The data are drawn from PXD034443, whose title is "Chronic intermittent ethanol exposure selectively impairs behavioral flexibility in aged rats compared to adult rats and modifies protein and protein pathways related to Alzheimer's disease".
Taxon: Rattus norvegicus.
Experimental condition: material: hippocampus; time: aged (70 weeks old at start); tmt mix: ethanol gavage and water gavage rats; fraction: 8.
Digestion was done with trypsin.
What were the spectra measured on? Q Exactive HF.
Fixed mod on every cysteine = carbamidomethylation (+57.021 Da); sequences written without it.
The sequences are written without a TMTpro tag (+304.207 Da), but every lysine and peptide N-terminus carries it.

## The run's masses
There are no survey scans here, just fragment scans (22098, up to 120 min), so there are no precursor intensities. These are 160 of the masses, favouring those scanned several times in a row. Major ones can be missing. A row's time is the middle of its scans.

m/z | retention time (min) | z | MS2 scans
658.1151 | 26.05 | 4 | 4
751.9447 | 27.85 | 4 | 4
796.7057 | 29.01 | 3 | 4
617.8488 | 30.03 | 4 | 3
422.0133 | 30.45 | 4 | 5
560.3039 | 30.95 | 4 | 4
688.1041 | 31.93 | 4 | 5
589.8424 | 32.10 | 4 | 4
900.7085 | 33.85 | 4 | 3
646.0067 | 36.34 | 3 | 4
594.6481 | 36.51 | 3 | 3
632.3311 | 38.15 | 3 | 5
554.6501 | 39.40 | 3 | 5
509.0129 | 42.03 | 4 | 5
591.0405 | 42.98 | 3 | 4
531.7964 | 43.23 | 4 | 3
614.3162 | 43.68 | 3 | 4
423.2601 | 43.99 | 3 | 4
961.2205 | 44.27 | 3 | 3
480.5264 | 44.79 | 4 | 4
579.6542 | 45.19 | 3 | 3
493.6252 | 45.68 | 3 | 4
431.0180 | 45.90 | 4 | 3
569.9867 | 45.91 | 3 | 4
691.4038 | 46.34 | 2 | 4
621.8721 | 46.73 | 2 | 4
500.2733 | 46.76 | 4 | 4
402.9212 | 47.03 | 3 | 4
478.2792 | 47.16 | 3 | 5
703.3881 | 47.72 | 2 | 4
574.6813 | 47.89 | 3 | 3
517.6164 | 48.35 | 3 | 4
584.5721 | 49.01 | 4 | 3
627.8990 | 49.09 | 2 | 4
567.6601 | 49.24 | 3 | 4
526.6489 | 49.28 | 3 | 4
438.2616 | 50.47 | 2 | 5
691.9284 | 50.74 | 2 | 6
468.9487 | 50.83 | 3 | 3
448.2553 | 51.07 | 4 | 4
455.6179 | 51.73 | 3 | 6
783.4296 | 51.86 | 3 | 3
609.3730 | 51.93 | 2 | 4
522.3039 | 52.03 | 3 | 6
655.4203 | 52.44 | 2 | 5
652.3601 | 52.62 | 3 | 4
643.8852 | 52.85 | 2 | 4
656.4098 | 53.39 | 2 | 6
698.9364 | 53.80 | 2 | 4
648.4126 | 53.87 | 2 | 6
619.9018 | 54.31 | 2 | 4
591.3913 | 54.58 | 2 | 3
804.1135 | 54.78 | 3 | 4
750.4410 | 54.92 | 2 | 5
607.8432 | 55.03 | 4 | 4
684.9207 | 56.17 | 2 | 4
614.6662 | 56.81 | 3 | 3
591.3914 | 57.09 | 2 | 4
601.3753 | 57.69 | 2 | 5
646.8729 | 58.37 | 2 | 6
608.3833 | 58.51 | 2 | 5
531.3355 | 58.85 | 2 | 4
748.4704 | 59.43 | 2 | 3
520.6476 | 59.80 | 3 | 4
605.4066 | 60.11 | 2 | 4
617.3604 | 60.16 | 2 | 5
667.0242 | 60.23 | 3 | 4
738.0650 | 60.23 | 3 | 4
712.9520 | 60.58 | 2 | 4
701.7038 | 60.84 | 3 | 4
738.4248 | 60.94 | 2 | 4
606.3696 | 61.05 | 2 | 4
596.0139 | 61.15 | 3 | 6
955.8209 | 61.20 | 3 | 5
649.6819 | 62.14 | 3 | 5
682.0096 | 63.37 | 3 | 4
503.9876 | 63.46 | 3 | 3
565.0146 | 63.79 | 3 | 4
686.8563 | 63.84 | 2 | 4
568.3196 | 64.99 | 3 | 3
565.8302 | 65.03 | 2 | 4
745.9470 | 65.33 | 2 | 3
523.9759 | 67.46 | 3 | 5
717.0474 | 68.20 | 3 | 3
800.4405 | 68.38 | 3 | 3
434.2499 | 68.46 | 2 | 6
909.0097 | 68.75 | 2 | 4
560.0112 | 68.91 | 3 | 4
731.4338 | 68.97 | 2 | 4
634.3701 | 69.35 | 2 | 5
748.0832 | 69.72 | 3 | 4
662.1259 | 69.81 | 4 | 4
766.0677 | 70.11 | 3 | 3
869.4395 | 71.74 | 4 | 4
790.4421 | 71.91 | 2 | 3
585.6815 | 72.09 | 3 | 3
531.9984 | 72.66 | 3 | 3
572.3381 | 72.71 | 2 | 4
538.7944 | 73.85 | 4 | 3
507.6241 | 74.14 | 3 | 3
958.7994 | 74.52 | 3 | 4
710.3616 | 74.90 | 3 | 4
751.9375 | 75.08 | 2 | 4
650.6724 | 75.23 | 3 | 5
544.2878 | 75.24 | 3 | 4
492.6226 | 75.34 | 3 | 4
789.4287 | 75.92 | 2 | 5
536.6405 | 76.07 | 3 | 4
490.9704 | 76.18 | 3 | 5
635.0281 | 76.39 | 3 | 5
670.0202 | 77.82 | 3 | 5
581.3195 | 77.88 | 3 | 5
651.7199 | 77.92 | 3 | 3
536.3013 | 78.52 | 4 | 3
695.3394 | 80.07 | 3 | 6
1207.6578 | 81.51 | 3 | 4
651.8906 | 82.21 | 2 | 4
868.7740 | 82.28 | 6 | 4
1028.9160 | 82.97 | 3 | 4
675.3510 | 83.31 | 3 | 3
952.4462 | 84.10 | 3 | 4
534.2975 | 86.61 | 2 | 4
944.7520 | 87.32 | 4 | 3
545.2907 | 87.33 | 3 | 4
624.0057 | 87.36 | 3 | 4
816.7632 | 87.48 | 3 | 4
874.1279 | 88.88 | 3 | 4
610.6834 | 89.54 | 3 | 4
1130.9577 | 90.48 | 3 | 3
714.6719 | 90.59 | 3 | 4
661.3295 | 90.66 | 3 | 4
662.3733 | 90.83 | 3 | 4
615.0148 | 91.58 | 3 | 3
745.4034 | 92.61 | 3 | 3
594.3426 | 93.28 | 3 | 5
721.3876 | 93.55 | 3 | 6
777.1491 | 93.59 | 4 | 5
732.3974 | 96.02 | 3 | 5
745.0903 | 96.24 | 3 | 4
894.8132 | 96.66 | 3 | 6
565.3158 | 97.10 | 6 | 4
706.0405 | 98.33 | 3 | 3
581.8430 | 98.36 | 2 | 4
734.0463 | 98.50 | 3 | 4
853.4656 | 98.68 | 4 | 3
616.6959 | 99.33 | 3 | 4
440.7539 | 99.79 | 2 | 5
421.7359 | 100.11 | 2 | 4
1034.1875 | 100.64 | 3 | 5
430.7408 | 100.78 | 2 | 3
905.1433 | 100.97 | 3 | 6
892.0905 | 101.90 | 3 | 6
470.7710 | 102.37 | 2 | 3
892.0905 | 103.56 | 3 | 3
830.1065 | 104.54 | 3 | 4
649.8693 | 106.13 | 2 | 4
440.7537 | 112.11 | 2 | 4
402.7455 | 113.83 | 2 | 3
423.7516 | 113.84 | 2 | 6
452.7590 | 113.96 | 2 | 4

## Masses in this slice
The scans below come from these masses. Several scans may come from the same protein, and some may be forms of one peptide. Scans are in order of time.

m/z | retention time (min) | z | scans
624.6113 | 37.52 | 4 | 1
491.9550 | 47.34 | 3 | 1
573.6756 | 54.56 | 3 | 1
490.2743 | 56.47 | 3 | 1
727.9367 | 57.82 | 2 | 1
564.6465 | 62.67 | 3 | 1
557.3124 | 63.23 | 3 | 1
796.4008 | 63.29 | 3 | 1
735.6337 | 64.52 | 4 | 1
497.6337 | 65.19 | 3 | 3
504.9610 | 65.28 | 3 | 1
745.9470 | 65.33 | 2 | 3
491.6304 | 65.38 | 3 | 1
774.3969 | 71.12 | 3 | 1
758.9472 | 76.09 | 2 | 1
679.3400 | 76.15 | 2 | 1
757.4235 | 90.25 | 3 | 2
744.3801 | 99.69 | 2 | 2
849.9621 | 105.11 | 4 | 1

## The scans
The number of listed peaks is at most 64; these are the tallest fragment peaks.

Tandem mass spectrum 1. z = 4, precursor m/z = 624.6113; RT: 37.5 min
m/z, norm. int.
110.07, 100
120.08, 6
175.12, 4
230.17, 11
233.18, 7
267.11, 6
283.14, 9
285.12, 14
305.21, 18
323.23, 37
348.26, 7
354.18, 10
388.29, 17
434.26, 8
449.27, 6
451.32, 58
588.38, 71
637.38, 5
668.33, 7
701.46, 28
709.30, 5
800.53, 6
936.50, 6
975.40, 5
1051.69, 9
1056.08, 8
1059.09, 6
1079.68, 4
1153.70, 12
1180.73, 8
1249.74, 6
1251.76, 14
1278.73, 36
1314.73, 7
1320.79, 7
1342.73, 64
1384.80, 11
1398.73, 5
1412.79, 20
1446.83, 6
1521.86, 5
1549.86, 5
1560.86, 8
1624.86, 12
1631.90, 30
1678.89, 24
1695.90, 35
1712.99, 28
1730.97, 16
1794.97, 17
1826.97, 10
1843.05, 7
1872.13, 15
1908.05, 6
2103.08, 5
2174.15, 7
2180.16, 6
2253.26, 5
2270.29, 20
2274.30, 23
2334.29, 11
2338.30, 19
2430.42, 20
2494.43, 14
Fragment annotation: 451.32 -> y1+, 588.38 -> y2+, 701.46 -> y3+, 800.53 -> y4+, 1153.70 -> y8+, 434.26 -> b1+, 668.33 -> b3+, 1342.73 -> b7+, 1624.86 -> b10+, 1695.90 -> b11+, 1794.97 -> b12+, 1908.05 -> b13+, 1278.73 -> b7-CH4SO+, 1446.83 -> b9-CH4SO+, 1560.86 -> b10-CH4SO+, 1631.90 -> b11-CH4SO+, 1730.97 -> b12-CH4SO+, 1314.73 -> a7+, 283.14 -> int PAN, 354.18 -> int PANA, 110.07 -> immonium H, 305.21 -> cleaved tag
Candidate: ESM(+15.99)AGNKPANAVLHK
Assignment confidence: secure
Other candidates: none in contention
Protein: Chromodomain-helicase-DNA-binding protein 4 (Chd4, E9PU01)

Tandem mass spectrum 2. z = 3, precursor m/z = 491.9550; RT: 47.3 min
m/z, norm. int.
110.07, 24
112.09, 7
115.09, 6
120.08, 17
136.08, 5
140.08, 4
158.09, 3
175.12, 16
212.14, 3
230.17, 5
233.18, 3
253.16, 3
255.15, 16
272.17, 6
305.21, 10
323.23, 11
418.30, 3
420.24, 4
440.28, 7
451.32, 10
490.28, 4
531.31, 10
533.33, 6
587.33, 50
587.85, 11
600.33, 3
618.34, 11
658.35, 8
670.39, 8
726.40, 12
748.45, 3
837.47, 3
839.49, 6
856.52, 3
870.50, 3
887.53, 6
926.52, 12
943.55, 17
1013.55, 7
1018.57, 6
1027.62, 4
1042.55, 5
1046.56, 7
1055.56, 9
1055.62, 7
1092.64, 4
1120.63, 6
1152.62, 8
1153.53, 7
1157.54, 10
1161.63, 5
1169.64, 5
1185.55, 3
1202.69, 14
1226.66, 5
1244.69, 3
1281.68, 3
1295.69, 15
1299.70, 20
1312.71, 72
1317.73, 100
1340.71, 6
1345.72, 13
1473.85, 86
Fragment annotation: 175.12 -> y1+, 272.17 -> y2+, 490.28 -> y4+, 587.33 -> y5+, 856.52 -> y7+, 943.55 -> y8+, 531.31 -> b2+, 618.34 -> b3+, 887.53 -> b5+, 1055.62 -> b7+, 1202.69 -> b8+, 158.09 -> y1-NH3+, 255.15 -> y2-NH3+, 726.40 -> y6-NH3+, 839.49 -> y7-NH3+, 926.52 -> y8-NH3+, 1055.56 -> y9-NH3+, 600.33 -> b3-H2O+, 870.50 -> b5-NH3+, 1027.62 -> a7+, 1473.85 -> prec+, 112.09 -> immonium R-NH3, 120.08 -> immonium F, 305.21 -> cleaved tag
Candidate: PESLRPAFPR
Assignment confidence: secure
Other candidates: none in contention
Protein: AP-3 complex subunit delta-1 (Ap3d1, F7F0K5)

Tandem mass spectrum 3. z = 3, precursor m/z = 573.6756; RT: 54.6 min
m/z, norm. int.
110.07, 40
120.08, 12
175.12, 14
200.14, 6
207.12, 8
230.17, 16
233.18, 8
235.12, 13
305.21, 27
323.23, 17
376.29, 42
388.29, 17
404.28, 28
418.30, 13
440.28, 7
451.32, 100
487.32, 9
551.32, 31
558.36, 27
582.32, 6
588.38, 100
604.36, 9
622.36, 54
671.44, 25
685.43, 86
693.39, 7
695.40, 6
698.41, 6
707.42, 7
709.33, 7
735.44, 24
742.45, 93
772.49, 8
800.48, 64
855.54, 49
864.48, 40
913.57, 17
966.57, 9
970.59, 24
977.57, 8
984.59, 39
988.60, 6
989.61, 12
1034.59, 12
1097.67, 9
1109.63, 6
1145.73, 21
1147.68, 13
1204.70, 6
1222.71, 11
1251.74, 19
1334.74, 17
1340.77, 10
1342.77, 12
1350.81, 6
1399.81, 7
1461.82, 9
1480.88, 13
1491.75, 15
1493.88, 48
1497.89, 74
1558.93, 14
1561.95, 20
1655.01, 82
Fragment annotation: 451.32 -> y1+, 588.38 -> y2+, 685.43 -> y3+, 742.45 -> y4+, 855.54 -> y5+, 984.59 -> y6+, 1097.67 -> y7+, 404.28 -> b1+, 551.32 -> b2+, 622.36 -> b3+, 735.44 -> b4+, 864.48 -> b5+, 977.57 -> b6+, 1034.59 -> b7+, 966.57 -> y6-H2O+, 1251.74 -> y9-CH4SO+, 487.32 -> b2-CH4SO+, 558.36 -> b3-CH4SO+, 671.44 -> b4-CH4SO+, 800.48 -> b5-CH4SO+, 913.57 -> b6-CH4SO+, 970.59 -> b7-CH4SO+, 1204.70 -> b9-CH4SO+, 376.29 -> a1+, 207.12 -> int PH-CO, 235.12 -> int PH, 110.07 -> immonium H, 305.21 -> cleaved tag
Candidate: VM(+15.99)ALELGPHK
Assignment confidence: secure
Other candidates: none in contention
Protein: L-xylulose reductase (Dcxr, Q920P0)

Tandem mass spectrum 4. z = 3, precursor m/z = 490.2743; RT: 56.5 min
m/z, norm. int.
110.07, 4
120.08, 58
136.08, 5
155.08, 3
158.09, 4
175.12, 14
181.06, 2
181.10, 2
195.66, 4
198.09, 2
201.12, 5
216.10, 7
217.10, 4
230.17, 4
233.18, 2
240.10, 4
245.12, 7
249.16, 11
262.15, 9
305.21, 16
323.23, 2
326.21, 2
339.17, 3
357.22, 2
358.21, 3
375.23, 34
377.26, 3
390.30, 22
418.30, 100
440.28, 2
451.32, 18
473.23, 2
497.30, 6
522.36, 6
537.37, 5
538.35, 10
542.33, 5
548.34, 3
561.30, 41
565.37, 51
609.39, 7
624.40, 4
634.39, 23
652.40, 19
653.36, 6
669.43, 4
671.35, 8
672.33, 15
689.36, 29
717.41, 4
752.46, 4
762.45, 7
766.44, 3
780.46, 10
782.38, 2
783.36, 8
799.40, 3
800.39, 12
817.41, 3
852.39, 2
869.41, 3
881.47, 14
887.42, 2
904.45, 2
Fragment annotation: 175.12 -> y1+, 262.15 -> y2+, 375.23 -> y3+, 561.30 -> y5+, 689.36 -> y6+, 817.41 -> y7+, 904.45 -> y8+, 418.30 -> b1+, 565.37 -> b2+, 652.40 -> b3+, 780.46 -> b4+, 158.09 -> y1-NH3+, 245.12 -> y2-NH3+, 357.22 -> y3-H2O+, 358.21 -> y3-NH3+, 473.23 -> y4-NH3+, 671.35 -> y6-H2O+, 672.33 -> y6-NH3+, 799.40 -> y7-H2O+, 800.39 -> y7-NH3+, 887.42 -> y8-NH3+, 634.39 -> b3-H2O+, 762.45 -> b4-H2O+, 390.30 -> a1+, 537.37 -> a2+, 624.40 -> a3+, 752.46 -> a4+, 198.09 -> int SQ-H2O, 201.12 -> int LS, 216.10 -> int SQ, 120.08 -> immonium F, 305.21 -> cleaved tag
Candidate: IFSQQADLSR
Assignment confidence: secure
Other candidates: none in contention
Protein: Serine protease inhibitor A3K (Serpina3k, P05545)

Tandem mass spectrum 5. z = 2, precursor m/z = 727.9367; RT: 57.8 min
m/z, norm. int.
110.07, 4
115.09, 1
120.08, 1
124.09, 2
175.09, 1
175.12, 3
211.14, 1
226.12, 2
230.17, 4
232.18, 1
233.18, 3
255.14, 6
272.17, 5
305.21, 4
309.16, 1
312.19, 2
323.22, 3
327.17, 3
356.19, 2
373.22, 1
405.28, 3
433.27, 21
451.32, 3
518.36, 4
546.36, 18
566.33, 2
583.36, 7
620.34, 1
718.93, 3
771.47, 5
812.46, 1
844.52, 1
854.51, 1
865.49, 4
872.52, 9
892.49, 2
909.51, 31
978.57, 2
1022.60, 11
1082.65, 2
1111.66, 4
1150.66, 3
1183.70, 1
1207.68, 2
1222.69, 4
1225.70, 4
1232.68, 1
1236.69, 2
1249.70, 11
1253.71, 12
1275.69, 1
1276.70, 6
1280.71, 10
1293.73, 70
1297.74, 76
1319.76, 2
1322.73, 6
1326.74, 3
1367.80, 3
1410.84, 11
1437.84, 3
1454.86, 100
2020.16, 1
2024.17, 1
Fragment annotation: 175.12 -> y1+, 272.17 -> y2+, 373.22 -> y3+, 583.36 -> y5+, 812.46 -> y7+, 909.51 -> y8+, 1022.60 -> y9+, 433.27 -> b1+, 546.36 -> b2+, 771.47 -> b4+, 872.52 -> b5+, 1082.65 -> b7+, 1183.70 -> b8+, 255.14 -> y2-NH3+, 356.19 -> y3-NH3+, 566.33 -> y5-NH3+, 892.49 -> y8-NH3+, 854.51 -> b5-H2O+, 405.28 -> a1+, 518.36 -> a2+, 844.52 -> a5+, 718.93 -> prec-H2O++, 1454.86 -> prec+, 309.16 -> int PQT-H2O, 312.19 -> int TPL, 327.17 -> int PQT, 305.21 -> cleaved tag
Candidate: QLPQTPLTPR
Assignment confidence: secure
Other candidates: none in contention
Protein: Voltage-dependent N-type calcium channel subunit alpha-1B (Cacna1b, Q02294)

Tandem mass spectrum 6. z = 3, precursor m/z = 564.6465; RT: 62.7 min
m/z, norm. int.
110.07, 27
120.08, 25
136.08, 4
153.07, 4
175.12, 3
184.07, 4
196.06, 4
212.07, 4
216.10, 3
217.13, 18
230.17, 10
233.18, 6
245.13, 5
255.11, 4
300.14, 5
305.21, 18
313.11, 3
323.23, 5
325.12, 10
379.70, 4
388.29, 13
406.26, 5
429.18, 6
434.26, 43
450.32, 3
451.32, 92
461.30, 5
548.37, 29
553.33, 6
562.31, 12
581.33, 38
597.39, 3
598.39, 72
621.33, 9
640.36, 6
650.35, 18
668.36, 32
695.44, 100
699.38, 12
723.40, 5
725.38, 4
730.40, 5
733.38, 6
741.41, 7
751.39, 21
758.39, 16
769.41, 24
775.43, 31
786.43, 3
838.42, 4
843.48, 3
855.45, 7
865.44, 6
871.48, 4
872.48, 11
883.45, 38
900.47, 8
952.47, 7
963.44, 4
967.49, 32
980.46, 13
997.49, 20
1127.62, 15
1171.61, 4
Fragment annotation: 451.32 -> y1+, 598.39 -> y2+, 695.44 -> y3+, 434.26 -> b1+, 581.33 -> b2+, 668.36 -> b3+, 769.41 -> b4+, 883.45 -> b5+, 997.49 -> b6+, 621.33 -> y8-NH3++, 650.35 -> b3-H2O+, 751.39 -> b4-H2O+, 865.44 -> b5-H2O+, 980.46 -> b6-NH3+, 406.26 -> a1+, 553.33 -> a2+, 640.36 -> a3+, 741.41 -> a4+, 855.45 -> a5+, 216.10 -> int TN, 217.13 -> int PF-CO, 245.13 -> int PF, 120.08 -> immonium F, 305.21 -> cleaved tag
Candidate: EFSTNNPFK
Assignment confidence: secure
Other candidates: none in contention
Protein: Chromodomain-helicase-DNA-binding protein 4 (Chd4, E9PU01)

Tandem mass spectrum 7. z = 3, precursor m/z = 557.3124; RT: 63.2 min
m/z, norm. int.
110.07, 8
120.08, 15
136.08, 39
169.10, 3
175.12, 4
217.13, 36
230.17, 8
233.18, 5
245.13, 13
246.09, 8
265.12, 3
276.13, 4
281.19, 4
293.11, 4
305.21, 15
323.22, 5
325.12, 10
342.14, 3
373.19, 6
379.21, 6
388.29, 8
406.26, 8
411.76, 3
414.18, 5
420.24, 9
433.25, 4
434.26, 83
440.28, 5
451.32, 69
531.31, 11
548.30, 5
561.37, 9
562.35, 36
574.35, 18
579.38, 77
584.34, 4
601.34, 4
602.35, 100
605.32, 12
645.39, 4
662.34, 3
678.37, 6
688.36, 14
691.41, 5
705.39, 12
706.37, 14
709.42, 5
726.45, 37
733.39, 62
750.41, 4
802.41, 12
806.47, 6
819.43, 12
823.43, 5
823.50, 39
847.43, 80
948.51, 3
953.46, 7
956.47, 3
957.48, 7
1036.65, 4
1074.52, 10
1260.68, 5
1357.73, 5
Fragment annotation: 451.32 -> y1+, 579.38 -> y2+, 726.45 -> y3+, 823.50 -> y4+, 434.26 -> b1+, 531.31 -> b2+, 602.35 -> b3+, 733.39 -> b4+, 847.43 -> b5+, 561.37 -> y2-H2O+, 562.35 -> y2-NH3+, 709.42 -> y3-NH3+, 806.47 -> y4-NH3+, 584.34 -> b3-H2O+, 1074.52 -> b7-NH3+, 406.26 -> a1+, 574.35 -> a3+, 705.39 -> a4+, 819.43 -> a5+, 169.10 -> int PA, 217.13 -> int PF-CO, 245.13 -> int PF, 246.09 -> int MN, 276.13 -> int FQ, 373.19 -> int PFQ, 414.18 -> int PAMN, 120.08 -> immonium F, 305.21 -> cleaved tag
Candidate: EPAMNPFQK
Assignment confidence: secure
Other candidates: none in contention
Protein: Solute carrier family 15 member 2 (Slc15a2, A0A8I6A6Q4)

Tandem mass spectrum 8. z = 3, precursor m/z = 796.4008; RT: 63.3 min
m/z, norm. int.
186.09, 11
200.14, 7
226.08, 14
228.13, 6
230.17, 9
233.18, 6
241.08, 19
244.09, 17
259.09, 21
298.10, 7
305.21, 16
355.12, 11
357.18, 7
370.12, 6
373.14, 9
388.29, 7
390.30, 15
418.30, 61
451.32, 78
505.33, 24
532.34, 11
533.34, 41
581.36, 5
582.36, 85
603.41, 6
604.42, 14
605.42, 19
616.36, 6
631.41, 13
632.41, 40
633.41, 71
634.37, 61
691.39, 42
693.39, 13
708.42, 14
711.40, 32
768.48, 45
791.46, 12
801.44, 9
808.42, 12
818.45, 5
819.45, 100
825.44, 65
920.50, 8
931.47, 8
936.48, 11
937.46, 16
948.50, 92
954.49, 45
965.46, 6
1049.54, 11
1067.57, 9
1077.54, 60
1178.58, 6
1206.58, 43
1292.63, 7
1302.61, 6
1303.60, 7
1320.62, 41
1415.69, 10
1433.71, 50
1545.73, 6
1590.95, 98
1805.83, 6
Fragment annotation: 451.32 -> y1+, 582.36 -> y2+, 711.40 -> y3+, 825.44 -> y4+, 954.49 -> y5+, 1067.57 -> y6+, 418.30 -> b1+, 505.33 -> b2+, 634.37 -> b3+, 691.39 -> b4+, 819.45 -> b5+, 948.50 -> b6+, 1077.54 -> b7+, 1206.58 -> b8+, 1320.62 -> b9+, 1433.71 -> b10+, 1805.83 -> b13+, 693.39 -> y3-H2O+, 808.42 -> y4-NH3+, 936.48 -> y5-H2O+, 937.46 -> y5-NH3+, 616.36 -> b3-H2O+, 801.44 -> b5-H2O+, 931.47 -> b6-NH3+, 1302.61 -> b9-H2O+, 1303.60 -> b9-NH3+, 1415.69 -> b10-H2O+, 1545.73 -> b11-NH3+, 390.30 -> a1+, 791.46 -> a5+, 920.50 -> a6+, 1049.54 -> a7+, 1178.58 -> a8+, 1292.63 -> a9+, 186.09 -> int GQ, 200.14 -> int NL-CO, 226.08 -> int EN-H2O, 228.13 -> int NL, 241.08 -> int EE-H2O, 244.09 -> int EN, 259.09 -> int EE, 355.12 -> int EEN-H2O, 357.18 -> int ENL, 373.14 -> int EEN, 305.21 -> cleaved tag
Candidate: LSEGQEEENLENEMK
Assignment confidence: secure
Other candidates: none in contention
Protein: Rab GTPase-binding effector protein 1 (Rabep1, O35550)

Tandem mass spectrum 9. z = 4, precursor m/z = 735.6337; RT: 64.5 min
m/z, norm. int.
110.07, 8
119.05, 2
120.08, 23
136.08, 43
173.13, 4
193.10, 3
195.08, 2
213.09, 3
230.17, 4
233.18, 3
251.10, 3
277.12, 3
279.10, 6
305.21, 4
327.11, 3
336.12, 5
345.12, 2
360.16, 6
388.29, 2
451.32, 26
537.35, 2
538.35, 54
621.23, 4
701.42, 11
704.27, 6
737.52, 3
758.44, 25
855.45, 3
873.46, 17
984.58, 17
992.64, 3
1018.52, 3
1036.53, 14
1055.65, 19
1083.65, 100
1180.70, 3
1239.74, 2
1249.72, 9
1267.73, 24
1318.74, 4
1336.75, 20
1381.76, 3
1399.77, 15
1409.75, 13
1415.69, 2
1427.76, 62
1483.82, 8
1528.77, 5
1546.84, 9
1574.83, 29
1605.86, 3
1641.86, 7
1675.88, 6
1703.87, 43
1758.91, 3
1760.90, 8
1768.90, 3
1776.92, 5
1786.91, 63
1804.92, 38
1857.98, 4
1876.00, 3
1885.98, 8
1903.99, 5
Fragment annotation: 451.32 -> y1+, 538.35 -> y2+, 701.42 -> y3+, 758.44 -> y4+, 873.46 -> y5+, 1036.53 -> y6+, 737.52 -> b1+, 984.58 -> b3+, 1083.65 -> b4+, 1180.70 -> b5+, 1267.73 -> b6+, 1427.76 -> b7+, 1574.83 -> b8+, 1703.87 -> b9+, 1804.92 -> b10+, 1903.99 -> b11+, 855.45 -> y5-H2O+, 1018.52 -> y6-H2O+, 1249.72 -> b6-H2O+, 1409.75 -> b7-H2O+, 1786.91 -> b10-H2O+, 1885.98 -> b11-H2O+, 1055.65 -> a4+, 1239.74 -> a6+, 1399.77 -> a7+, 1546.84 -> a8+, 1675.88 -> a9+, 1776.92 -> a10+, 1876.00 -> a11+, 251.10 -> int YS, 277.12 -> int FE, 327.11 -> int PSC-H2O, 336.12 -> int YDG, 345.12 -> int PSC, 621.23 -> int PSCFE, 120.08 -> immonium F, 136.08 -> immonium Y, 305.21 -> cleaved tag
Candidate: KSCVPSCFETVYDGYSK
Assignment confidence: secure
Other candidates: none in contention
Protein: Ly-6/neurotoxin-like protein 1 (Lynx1, D4A6F2)

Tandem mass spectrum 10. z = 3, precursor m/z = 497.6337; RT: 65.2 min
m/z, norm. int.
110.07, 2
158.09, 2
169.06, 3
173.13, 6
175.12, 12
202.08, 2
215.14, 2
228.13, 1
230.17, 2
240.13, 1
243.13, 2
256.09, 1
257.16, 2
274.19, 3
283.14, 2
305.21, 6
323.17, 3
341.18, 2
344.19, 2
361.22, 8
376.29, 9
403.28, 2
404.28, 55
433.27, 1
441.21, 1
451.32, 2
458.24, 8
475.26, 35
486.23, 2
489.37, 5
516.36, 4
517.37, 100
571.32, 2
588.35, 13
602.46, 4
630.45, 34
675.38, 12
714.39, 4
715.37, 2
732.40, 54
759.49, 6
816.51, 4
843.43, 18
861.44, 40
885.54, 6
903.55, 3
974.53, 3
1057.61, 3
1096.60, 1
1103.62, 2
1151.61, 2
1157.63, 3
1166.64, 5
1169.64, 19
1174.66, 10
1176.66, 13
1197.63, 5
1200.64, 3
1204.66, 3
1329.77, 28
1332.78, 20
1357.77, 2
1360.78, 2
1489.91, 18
Fragment annotation: 175.12 -> y1+, 274.19 -> y2+, 361.22 -> y3+, 475.26 -> y4+, 588.35 -> y5+, 675.38 -> y6+, 732.40 -> y7+, 861.44 -> y8+, 974.53 -> y9+, 404.28 -> b1+, 517.37 -> b2+, 630.45 -> b3+, 759.49 -> b4+, 816.51 -> b5+, 903.55 -> b6+, 158.09 -> y1-NH3+, 257.16 -> y2-NH3+, 344.19 -> y3-NH3+, 458.24 -> y4-NH3+, 571.32 -> y5-NH3+, 714.39 -> y7-H2O+, 715.37 -> y7-NH3+, 843.43 -> y8-H2O+, 885.54 -> b6-H2O+, 376.29 -> a1+, 489.37 -> a2+, 602.46 -> a3+, 202.08 -> int NS, 215.14 -> int IE-CO, 228.13 -> int IN, 243.13 -> int IE, 305.21 -> cleaved tag
Candidate: VLIEGSINSVR
Assignment confidence: secure
Other candidates: none in contention
Protein: Actin related protein 2/3 complex, subunit 4 (Arpc4, A0ABZ3NNN1)

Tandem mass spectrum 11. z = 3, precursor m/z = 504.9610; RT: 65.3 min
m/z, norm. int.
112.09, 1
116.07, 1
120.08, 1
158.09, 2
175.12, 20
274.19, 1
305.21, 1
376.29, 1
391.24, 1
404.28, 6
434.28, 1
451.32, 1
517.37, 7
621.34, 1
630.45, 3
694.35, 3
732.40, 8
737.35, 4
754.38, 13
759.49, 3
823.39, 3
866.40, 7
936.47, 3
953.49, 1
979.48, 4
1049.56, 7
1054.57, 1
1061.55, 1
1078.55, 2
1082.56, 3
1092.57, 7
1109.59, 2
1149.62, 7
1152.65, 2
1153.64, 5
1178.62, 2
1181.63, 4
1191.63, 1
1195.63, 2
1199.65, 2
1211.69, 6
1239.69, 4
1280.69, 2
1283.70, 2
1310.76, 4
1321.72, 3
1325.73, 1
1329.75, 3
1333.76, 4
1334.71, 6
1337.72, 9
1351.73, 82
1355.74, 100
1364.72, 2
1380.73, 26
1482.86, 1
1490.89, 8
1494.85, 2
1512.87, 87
Against scan 10, the neutral mass is about 21.98 Da heavier. Shared peaks include scan 10's b1+, b2+, b3+, y1+, y2+ and y7+.
Fragment annotation: 175.12 -> y1+, 274.19 -> y2+, 732.40 -> y7+, 1109.59 -> y10+, 404.28 -> b1+, 517.37 -> b2+, 630.45 -> b3+, 1152.65 -> b8+, 1239.69 -> b9+, 158.09 -> y1-NH3+, 866.40 -> y8-NH3+, 979.48 -> y9-NH3+, 1092.57 -> y10-NH3+, 1321.72 -> b10-NH3+, 376.29 -> a1+, 1211.69 -> a9+, 1512.87 -> prec+, 112.09 -> immonium R-NH3, 305.21 -> cleaved tag
Candidate: VLIEGSINSVR plus a sodium ion in place of a proton (+21.982 Da), site not determined
Assignment confidence: probable
Other candidates: none in contention
Protein: Actin related protein 2/3 complex, subunit 4 (Arpc4, A0ABZ3NNN1)

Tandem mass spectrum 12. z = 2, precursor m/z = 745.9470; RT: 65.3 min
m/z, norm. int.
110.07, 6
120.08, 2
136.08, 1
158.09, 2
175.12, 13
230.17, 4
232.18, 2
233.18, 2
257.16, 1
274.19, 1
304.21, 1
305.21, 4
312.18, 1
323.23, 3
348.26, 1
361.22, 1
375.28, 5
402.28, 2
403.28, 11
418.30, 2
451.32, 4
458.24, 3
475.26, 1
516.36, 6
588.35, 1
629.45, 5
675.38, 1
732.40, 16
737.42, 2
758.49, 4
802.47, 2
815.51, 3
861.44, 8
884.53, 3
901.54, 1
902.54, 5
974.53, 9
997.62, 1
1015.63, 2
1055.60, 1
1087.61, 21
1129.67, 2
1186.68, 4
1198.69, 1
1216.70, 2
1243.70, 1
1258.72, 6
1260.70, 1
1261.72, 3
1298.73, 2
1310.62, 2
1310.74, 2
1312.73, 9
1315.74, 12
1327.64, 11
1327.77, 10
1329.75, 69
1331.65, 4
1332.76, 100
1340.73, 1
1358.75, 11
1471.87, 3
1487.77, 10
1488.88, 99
Same neutral mass as scan 10, in a different charge state and at about the same time. The peaks in common include scan 10's y2+, y3+, y4+, y5+, y6+, y7+, y8+ and y9+.
Fragment annotation: 175.12 -> y1+, 274.19 -> y2+, 361.22 -> y3+, 475.26 -> y4+, 588.35 -> y5+, 675.38 -> y6+, 732.40 -> y7+, 861.44 -> y8+, 974.53 -> y9+, 1087.61 -> y10+, 158.09 -> y1-NH3+, 257.16 -> y2-NH3+, 458.24 -> y4-NH3+, 305.21 -> cleaved tag
Candidate: VLIEGSINSVR
Assignment confidence: secure
Other candidates: none in contention
Protein: Actin related protein 2/3 complex, subunit 4 (Arpc4, A0ABZ3NNN1)

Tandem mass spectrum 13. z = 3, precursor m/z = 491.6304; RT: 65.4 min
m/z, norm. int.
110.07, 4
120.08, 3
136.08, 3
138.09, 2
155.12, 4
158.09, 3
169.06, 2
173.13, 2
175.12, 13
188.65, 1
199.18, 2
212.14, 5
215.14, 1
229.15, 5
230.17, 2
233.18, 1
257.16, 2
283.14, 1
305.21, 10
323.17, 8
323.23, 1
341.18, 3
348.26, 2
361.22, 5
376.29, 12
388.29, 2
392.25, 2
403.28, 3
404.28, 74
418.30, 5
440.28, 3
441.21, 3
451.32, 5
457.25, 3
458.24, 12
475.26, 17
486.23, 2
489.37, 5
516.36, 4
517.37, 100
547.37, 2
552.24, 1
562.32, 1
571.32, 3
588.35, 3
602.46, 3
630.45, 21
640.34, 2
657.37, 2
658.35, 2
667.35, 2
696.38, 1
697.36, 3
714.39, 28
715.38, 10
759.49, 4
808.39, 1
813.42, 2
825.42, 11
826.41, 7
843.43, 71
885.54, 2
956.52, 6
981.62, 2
Relative to scan 10, this peptide measures about 18.01 Da lighter. Recurring here: scan 10's b1+, b2+, b3+, b4+, y1+, y3+, y4+ and y5+. Shifted by that mass: that scan's b6+ to 885.54, y6+ to 657.37, y7+ to 714.39, y8+ to 843.43, y9+ to 956.52.
Fragment annotation: 175.12 -> y1+, 361.22 -> y3+, 475.26 -> y4+, 588.35 -> y5+, 657.37 -> y6+, 714.39 -> y7+, 843.43 -> y8+, 956.52 -> y9+, 404.28 -> b1+, 517.37 -> b2+, 630.45 -> b3+, 759.49 -> b4+, 885.54 -> b6+, 158.09 -> y1-NH3+, 257.16 -> y2-NH3+, 457.25 -> y4-H2O+, 458.24 -> y4-NH3+, 571.32 -> y5-NH3+, 640.34 -> y6-NH3+, 696.38 -> y7-H2O+, 697.36 -> y7-NH3+, 825.42 -> y8-H2O+, 826.41 -> y8-NH3+, 376.29 -> a1+, 489.37 -> a2+, 602.46 -> a3+, 305.21 -> cleaved tag
Candidate: VLIEGS(-18.01)INSVR
Assignment confidence: probable
Other candidates: none in contention
Protein: Actin related protein 2/3 complex, subunit 4 (Arpc4, A0ABZ3NNN1)

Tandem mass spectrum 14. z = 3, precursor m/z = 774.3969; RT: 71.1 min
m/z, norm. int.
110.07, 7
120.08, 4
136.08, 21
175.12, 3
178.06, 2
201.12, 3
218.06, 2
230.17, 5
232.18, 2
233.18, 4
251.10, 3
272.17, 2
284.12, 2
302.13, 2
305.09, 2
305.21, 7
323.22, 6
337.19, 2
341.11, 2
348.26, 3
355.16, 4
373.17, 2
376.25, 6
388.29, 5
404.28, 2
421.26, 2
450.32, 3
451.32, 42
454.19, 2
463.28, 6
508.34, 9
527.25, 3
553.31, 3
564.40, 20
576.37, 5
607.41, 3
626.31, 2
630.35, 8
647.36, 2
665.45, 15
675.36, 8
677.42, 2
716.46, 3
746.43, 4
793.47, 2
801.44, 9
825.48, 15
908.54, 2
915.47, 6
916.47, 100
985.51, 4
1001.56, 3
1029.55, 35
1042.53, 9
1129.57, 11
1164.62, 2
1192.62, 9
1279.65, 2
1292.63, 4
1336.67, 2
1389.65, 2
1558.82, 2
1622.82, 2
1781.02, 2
Fragment annotation: 451.32 -> y1+, 564.40 -> y2+, 665.45 -> y3+, 825.48 -> y4+, 985.51 -> y5+, 1042.53 -> y6+, 1129.57 -> y7+, 1292.63 -> y8+, 376.25 -> b1+, 463.28 -> b2+, 576.37 -> b3+, 801.44 -> b6+, 916.47 -> b7+, 1029.55 -> b8+, 1192.62 -> b9+, 1279.65 -> b10+, 1336.67 -> b11+, 348.26 -> a1+, 1001.56 -> a8+, 1164.62 -> a9+, 201.12 -> int SL, 218.06 -> int GC, 251.10 -> int YS, 305.09 -> int SGC, 341.11 -> int N(-17.03)GAD, 355.16 -> int SLN(-17.03)G, 136.08 -> immonium Y, 305.21 -> cleaved tag
Candidate: ASLN(-17.03)GADIYSGCCTLK
Assignment confidence: favoured
Other candidates: none in contention
Protein: Heterogeneous nuclear ribonucleoprotein L (Hnrnpl, F1LQ48), if the peptide is right

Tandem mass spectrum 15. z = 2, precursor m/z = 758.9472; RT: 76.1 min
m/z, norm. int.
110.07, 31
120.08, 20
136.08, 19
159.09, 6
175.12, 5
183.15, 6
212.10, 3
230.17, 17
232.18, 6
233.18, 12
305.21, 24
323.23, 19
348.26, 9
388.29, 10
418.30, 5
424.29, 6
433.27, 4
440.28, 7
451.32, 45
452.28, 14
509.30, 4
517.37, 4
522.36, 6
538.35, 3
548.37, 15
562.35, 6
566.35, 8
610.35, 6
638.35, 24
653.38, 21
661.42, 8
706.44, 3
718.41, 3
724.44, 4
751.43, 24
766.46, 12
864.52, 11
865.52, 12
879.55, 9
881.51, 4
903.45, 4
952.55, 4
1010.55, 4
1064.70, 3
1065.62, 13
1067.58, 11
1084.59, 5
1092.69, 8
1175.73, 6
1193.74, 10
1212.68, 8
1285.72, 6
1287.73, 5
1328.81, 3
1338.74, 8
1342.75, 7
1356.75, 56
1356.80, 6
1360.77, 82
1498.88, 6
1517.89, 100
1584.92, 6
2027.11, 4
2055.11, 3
Fragment annotation: 451.32 -> y1+, 566.35 -> y2+, 653.38 -> y3+, 766.46 -> y4+, 879.55 -> y5+, 1065.62 -> y7+, 452.28 -> b1+, 509.30 -> b2+, 638.35 -> b3+, 751.43 -> b4+, 864.52 -> b5+, 424.29 -> a1+, 610.35 -> a3+, 120.08 -> immonium F, 305.21 -> cleaved tag
Candidate: FGELLSDK
Assignment confidence: secure
Other candidates: none in contention
Protein: Janus kinase and microtubule interacting protein 2 (Jakmip2, A0A0G2JT21)

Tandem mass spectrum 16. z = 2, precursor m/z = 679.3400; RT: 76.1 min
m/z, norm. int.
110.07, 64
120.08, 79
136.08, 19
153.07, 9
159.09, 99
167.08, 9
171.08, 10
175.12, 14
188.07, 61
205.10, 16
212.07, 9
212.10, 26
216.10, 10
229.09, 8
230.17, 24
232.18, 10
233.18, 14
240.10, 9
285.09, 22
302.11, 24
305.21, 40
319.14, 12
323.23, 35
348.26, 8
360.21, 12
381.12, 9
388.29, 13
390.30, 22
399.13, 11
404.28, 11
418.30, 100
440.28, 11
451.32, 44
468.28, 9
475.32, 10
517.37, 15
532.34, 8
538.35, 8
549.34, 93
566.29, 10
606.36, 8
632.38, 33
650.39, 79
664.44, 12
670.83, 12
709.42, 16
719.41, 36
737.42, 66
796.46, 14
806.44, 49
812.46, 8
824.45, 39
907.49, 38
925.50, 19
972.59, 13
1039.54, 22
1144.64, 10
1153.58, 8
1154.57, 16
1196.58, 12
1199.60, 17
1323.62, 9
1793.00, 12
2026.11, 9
Fragment annotation: 205.10 -> y1+, 319.14 -> y2+, 418.30 -> b1+, 549.34 -> b2+, 650.39 -> b3+, 737.42 -> b4+, 824.45 -> b5+, 925.50 -> b6+, 1039.54 -> b7+, 1153.58 -> b8+, 302.11 -> y2-NH3+, 632.38 -> b3-H2O+, 719.41 -> b4-H2O+, 806.44 -> b5-H2O+, 907.49 -> b6-H2O+, 390.30 -> a1+, 709.42 -> a4+, 796.46 -> a5+, 670.83 -> prec-NH3++, 216.10 -> int TN, 229.09 -> int NN, 159.09 -> immonium W, 305.21 -> cleaved tag
Candidate: LMTSSTNNW
Assignment confidence: secure
Other candidates: none in contention
Protein: AP-3 complex subunit delta-1 (Ap3d1, F7F0K5)

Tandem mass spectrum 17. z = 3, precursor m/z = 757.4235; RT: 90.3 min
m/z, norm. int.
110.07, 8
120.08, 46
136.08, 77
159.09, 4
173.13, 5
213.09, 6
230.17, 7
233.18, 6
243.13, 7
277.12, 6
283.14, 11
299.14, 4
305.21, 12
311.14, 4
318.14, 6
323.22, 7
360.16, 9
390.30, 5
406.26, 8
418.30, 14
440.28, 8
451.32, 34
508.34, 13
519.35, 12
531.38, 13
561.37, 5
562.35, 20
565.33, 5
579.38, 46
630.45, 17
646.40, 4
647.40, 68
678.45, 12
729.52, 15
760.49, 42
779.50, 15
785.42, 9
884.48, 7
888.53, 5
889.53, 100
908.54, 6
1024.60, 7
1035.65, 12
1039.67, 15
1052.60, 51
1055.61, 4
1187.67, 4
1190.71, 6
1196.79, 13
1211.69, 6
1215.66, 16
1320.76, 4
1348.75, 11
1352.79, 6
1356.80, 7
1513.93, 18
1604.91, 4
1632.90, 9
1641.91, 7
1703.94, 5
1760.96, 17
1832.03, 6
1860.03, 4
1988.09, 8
Fragment annotation: 451.32 -> y1+, 579.38 -> y2+, 678.45 -> y3+, 779.50 -> y4+, 908.54 -> y5+, 1055.61 -> y6+, 406.26 -> b1+, 519.35 -> b2+, 647.40 -> b3+, 760.49 -> b4+, 889.53 -> b5+, 1052.60 -> b6+, 1215.66 -> b7+, 561.37 -> y2-H2O+, 562.35 -> y2-NH3+, 1024.60 -> a6+, 1187.67 -> a7+, 243.13 -> int IE, 277.12 -> int FE, 283.14 -> int YF-CO, 311.14 -> int YF, 120.08 -> immonium F, 136.08 -> immonium Y, 305.21 -> cleaved tag
Candidate: TLQIEYYFETVQK
Assignment confidence: secure
Other candidates: none in contention
Protein: Copine-1 (Cpne1, D4A1R8)

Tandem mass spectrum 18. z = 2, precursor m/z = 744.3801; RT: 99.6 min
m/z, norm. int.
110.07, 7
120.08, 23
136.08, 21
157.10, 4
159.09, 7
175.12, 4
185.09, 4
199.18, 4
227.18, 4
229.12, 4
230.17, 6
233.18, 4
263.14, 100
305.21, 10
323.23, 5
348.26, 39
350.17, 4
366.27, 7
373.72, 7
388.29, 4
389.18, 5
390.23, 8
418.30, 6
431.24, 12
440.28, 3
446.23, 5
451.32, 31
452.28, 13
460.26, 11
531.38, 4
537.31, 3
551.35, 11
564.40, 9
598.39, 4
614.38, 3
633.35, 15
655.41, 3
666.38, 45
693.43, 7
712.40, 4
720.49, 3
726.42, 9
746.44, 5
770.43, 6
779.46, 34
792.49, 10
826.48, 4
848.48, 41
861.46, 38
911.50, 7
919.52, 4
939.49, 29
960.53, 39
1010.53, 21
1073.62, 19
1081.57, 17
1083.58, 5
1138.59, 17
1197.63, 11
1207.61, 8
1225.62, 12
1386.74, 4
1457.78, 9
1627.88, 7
Fragment annotation: 263.14 -> y2+, 350.17 -> y3+, 452.28 -> b1+, 551.35 -> b2+, 666.38 -> b3+, 779.46 -> b4+, 939.49 -> b5+, 1010.53 -> b6+, 1081.57 -> b7+, 1138.59 -> b8+, 1225.62 -> b9+, 389.18 -> y4-H2O+, 1207.61 -> b9-H2O+, 911.50 -> a5+, 1197.63 -> a9+, 157.10 -> int SP-CO, 185.09 -> int SP, 229.12 -> int DL, 120.08 -> immonium F, 305.21 -> cleaved tag
Candidate: FVDLCAAGSPF
Assignment confidence: secure
Other candidates: none in contention
Protein: Voltage-dependent N-type calcium channel subunit alpha-1B (Cacna1b, Q02294)

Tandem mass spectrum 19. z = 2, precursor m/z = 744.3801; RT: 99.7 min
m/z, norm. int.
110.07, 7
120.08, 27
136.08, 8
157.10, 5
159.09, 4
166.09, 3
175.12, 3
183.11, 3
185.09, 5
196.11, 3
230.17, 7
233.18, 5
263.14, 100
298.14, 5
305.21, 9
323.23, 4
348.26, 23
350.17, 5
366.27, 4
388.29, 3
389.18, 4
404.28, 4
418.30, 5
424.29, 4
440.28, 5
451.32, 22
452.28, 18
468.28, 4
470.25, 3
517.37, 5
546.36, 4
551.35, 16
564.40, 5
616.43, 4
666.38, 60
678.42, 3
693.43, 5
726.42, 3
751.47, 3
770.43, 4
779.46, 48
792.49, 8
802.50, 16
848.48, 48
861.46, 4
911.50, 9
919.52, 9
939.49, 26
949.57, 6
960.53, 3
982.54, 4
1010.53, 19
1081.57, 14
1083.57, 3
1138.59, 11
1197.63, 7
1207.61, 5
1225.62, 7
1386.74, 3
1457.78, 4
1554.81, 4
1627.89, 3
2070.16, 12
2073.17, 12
Same precursor as scan 18 and at about the same time. The peaks in common include scan 18's b4+, b5+, b6+, b7+, b8+, b9+, y2+ and y3+.
Fragment annotation: 166.09 -> y1+, 263.14 -> y2+, 350.17 -> y3+, 452.28 -> b1+, 551.35 -> b2+, 666.38 -> b3+, 779.46 -> b4+, 939.49 -> b5+, 1010.53 -> b6+, 1081.57 -> b7+, 1138.59 -> b8+, 1225.62 -> b9+, 389.18 -> y4-H2O+, 1207.61 -> b9-H2O+, 424.29 -> a1+, 751.47 -> a4+, 911.50 -> a5+, 982.54 -> a6+, 1197.63 -> a9+, 157.10 -> int SP-CO, 185.09 -> int SP, 120.08 -> immonium F, 305.21 -> cleaved tag
Candidate: FVDLCAAGSPF
Assignment confidence: secure
Other candidates: none in contention
Protein: Voltage-dependent N-type calcium channel subunit alpha-1B (Cacna1b, Q02294)

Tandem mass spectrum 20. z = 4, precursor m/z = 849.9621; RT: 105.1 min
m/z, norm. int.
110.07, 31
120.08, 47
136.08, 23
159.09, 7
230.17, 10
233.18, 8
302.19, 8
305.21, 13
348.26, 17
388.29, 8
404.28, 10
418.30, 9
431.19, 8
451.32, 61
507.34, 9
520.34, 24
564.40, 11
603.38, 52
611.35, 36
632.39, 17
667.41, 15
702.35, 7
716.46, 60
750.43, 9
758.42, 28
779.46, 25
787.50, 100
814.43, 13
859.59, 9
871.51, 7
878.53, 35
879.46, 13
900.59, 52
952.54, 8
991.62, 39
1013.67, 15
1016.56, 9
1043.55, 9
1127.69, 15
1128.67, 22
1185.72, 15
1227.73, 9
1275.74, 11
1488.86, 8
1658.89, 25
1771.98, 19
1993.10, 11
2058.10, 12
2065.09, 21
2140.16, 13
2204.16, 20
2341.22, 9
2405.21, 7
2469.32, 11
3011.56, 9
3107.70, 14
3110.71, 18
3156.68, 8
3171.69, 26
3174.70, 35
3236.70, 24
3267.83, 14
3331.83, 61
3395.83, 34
Fragment annotation: 451.32 -> y1+, 814.43 -> y4+, 1488.86 -> y7+, 418.30 -> b1+, 632.39 -> b3+, 779.46 -> b4+, 878.53 -> b5+, 991.62 -> b6+, 1128.67 -> b7+, 1275.74 -> b8+, 750.43 -> y4-CH4SO+, 2058.10 -> y12-CH4SO+, 110.07 -> immonium H, 120.08 -> immonium F, 305.21 -> cleaved tag
Candidate: LVDFVIHFM(+15.99)EEIDKEISEM(+15.99)K
Assignment confidence: secure
Other candidates: none in contention
Protein: Actin related protein 2/3 complex, subunit 4 (Arpc4, A0ABZ3NNN1)

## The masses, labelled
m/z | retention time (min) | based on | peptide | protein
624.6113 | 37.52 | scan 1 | ESM(+15.99)AGNKPANAVLHK | Chd4
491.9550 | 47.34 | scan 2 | PESLRPAFPR | Ap3d1
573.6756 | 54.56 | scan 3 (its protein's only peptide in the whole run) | VM(+15.99)ALELGPHK | Dcxr (rests on one peptide)
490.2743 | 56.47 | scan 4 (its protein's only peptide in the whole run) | IFSQQADLSR | Serpina3k (rests on one peptide)
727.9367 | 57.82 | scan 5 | QLPQTPLTPR | Cacna1b
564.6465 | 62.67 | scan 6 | EFSTNNPFK | Chd4
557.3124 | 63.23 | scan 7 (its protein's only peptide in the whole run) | EPAMNPFQK | Slc15a2 (rests on one peptide)
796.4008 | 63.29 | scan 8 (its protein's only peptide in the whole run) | LSEGQEEENLENEMK | Rabep1 (rests on one peptide)
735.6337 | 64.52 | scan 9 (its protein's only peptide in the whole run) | KSCVPSCFETVYDGYSK | Lynx1 (rests on one peptide)
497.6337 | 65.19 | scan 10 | VLIEGSINSVR | Arpc4
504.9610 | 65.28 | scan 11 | VLIEGSINSVR with a sodium ion in place of a proton (+21.982 Da) (unlocalised) | Arpc4
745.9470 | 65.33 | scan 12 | VLIEGSINSVR | Arpc4
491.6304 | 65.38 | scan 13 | VLIEGS(-18.01)INSVR | Arpc4
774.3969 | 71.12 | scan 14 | ASLN(-17.03)GADIYSGCCTLK (uncertain) | Hnrnpl, if the peptide is right
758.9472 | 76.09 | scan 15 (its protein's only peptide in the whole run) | FGELLSDK | Jakmip2 (rests on one peptide)
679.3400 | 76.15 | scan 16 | LMTSSTNNW | Ap3d1
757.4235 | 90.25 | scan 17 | TLQIEYYFETVQK | Cpne1
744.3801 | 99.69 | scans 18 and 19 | FVDLCAAGSPF | Cacna1b
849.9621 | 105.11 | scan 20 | LVDFVIHFM(+15.99)EEIDKEISEM(+15.99)K | Arpc4

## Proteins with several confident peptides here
- Scans 1 and 6: 2 peptides of Chromodomain-helicase-DNA-binding protein 4 (Chd4, E9PU01). These scans cover residues 211-219 and 1854-1868 of its 1928 residues.
- Scans 2 and 16: 2 peptides of AP-3 complex subunit delta-1 (Ap3d1, F7F0K5). These scans cover residues 178-187 and 228-236 of its 1204 residues.
- Scans 5, 18 and 19: 2 peptides of Voltage-dependent N-type calcium channel subunit alpha-1B (Cacna1b, Q02294). These scans cover residues 439-449 and 2186-2195 of its 2336 residues.
- Scans 10, 11, 12, 13 and 20: 2 peptides of Actin related protein 2/3 complex, subunit 4 (Arpc4, A0ABZ3NNN1). These scans cover residues 61-71 and 176-195 of its 213 residues.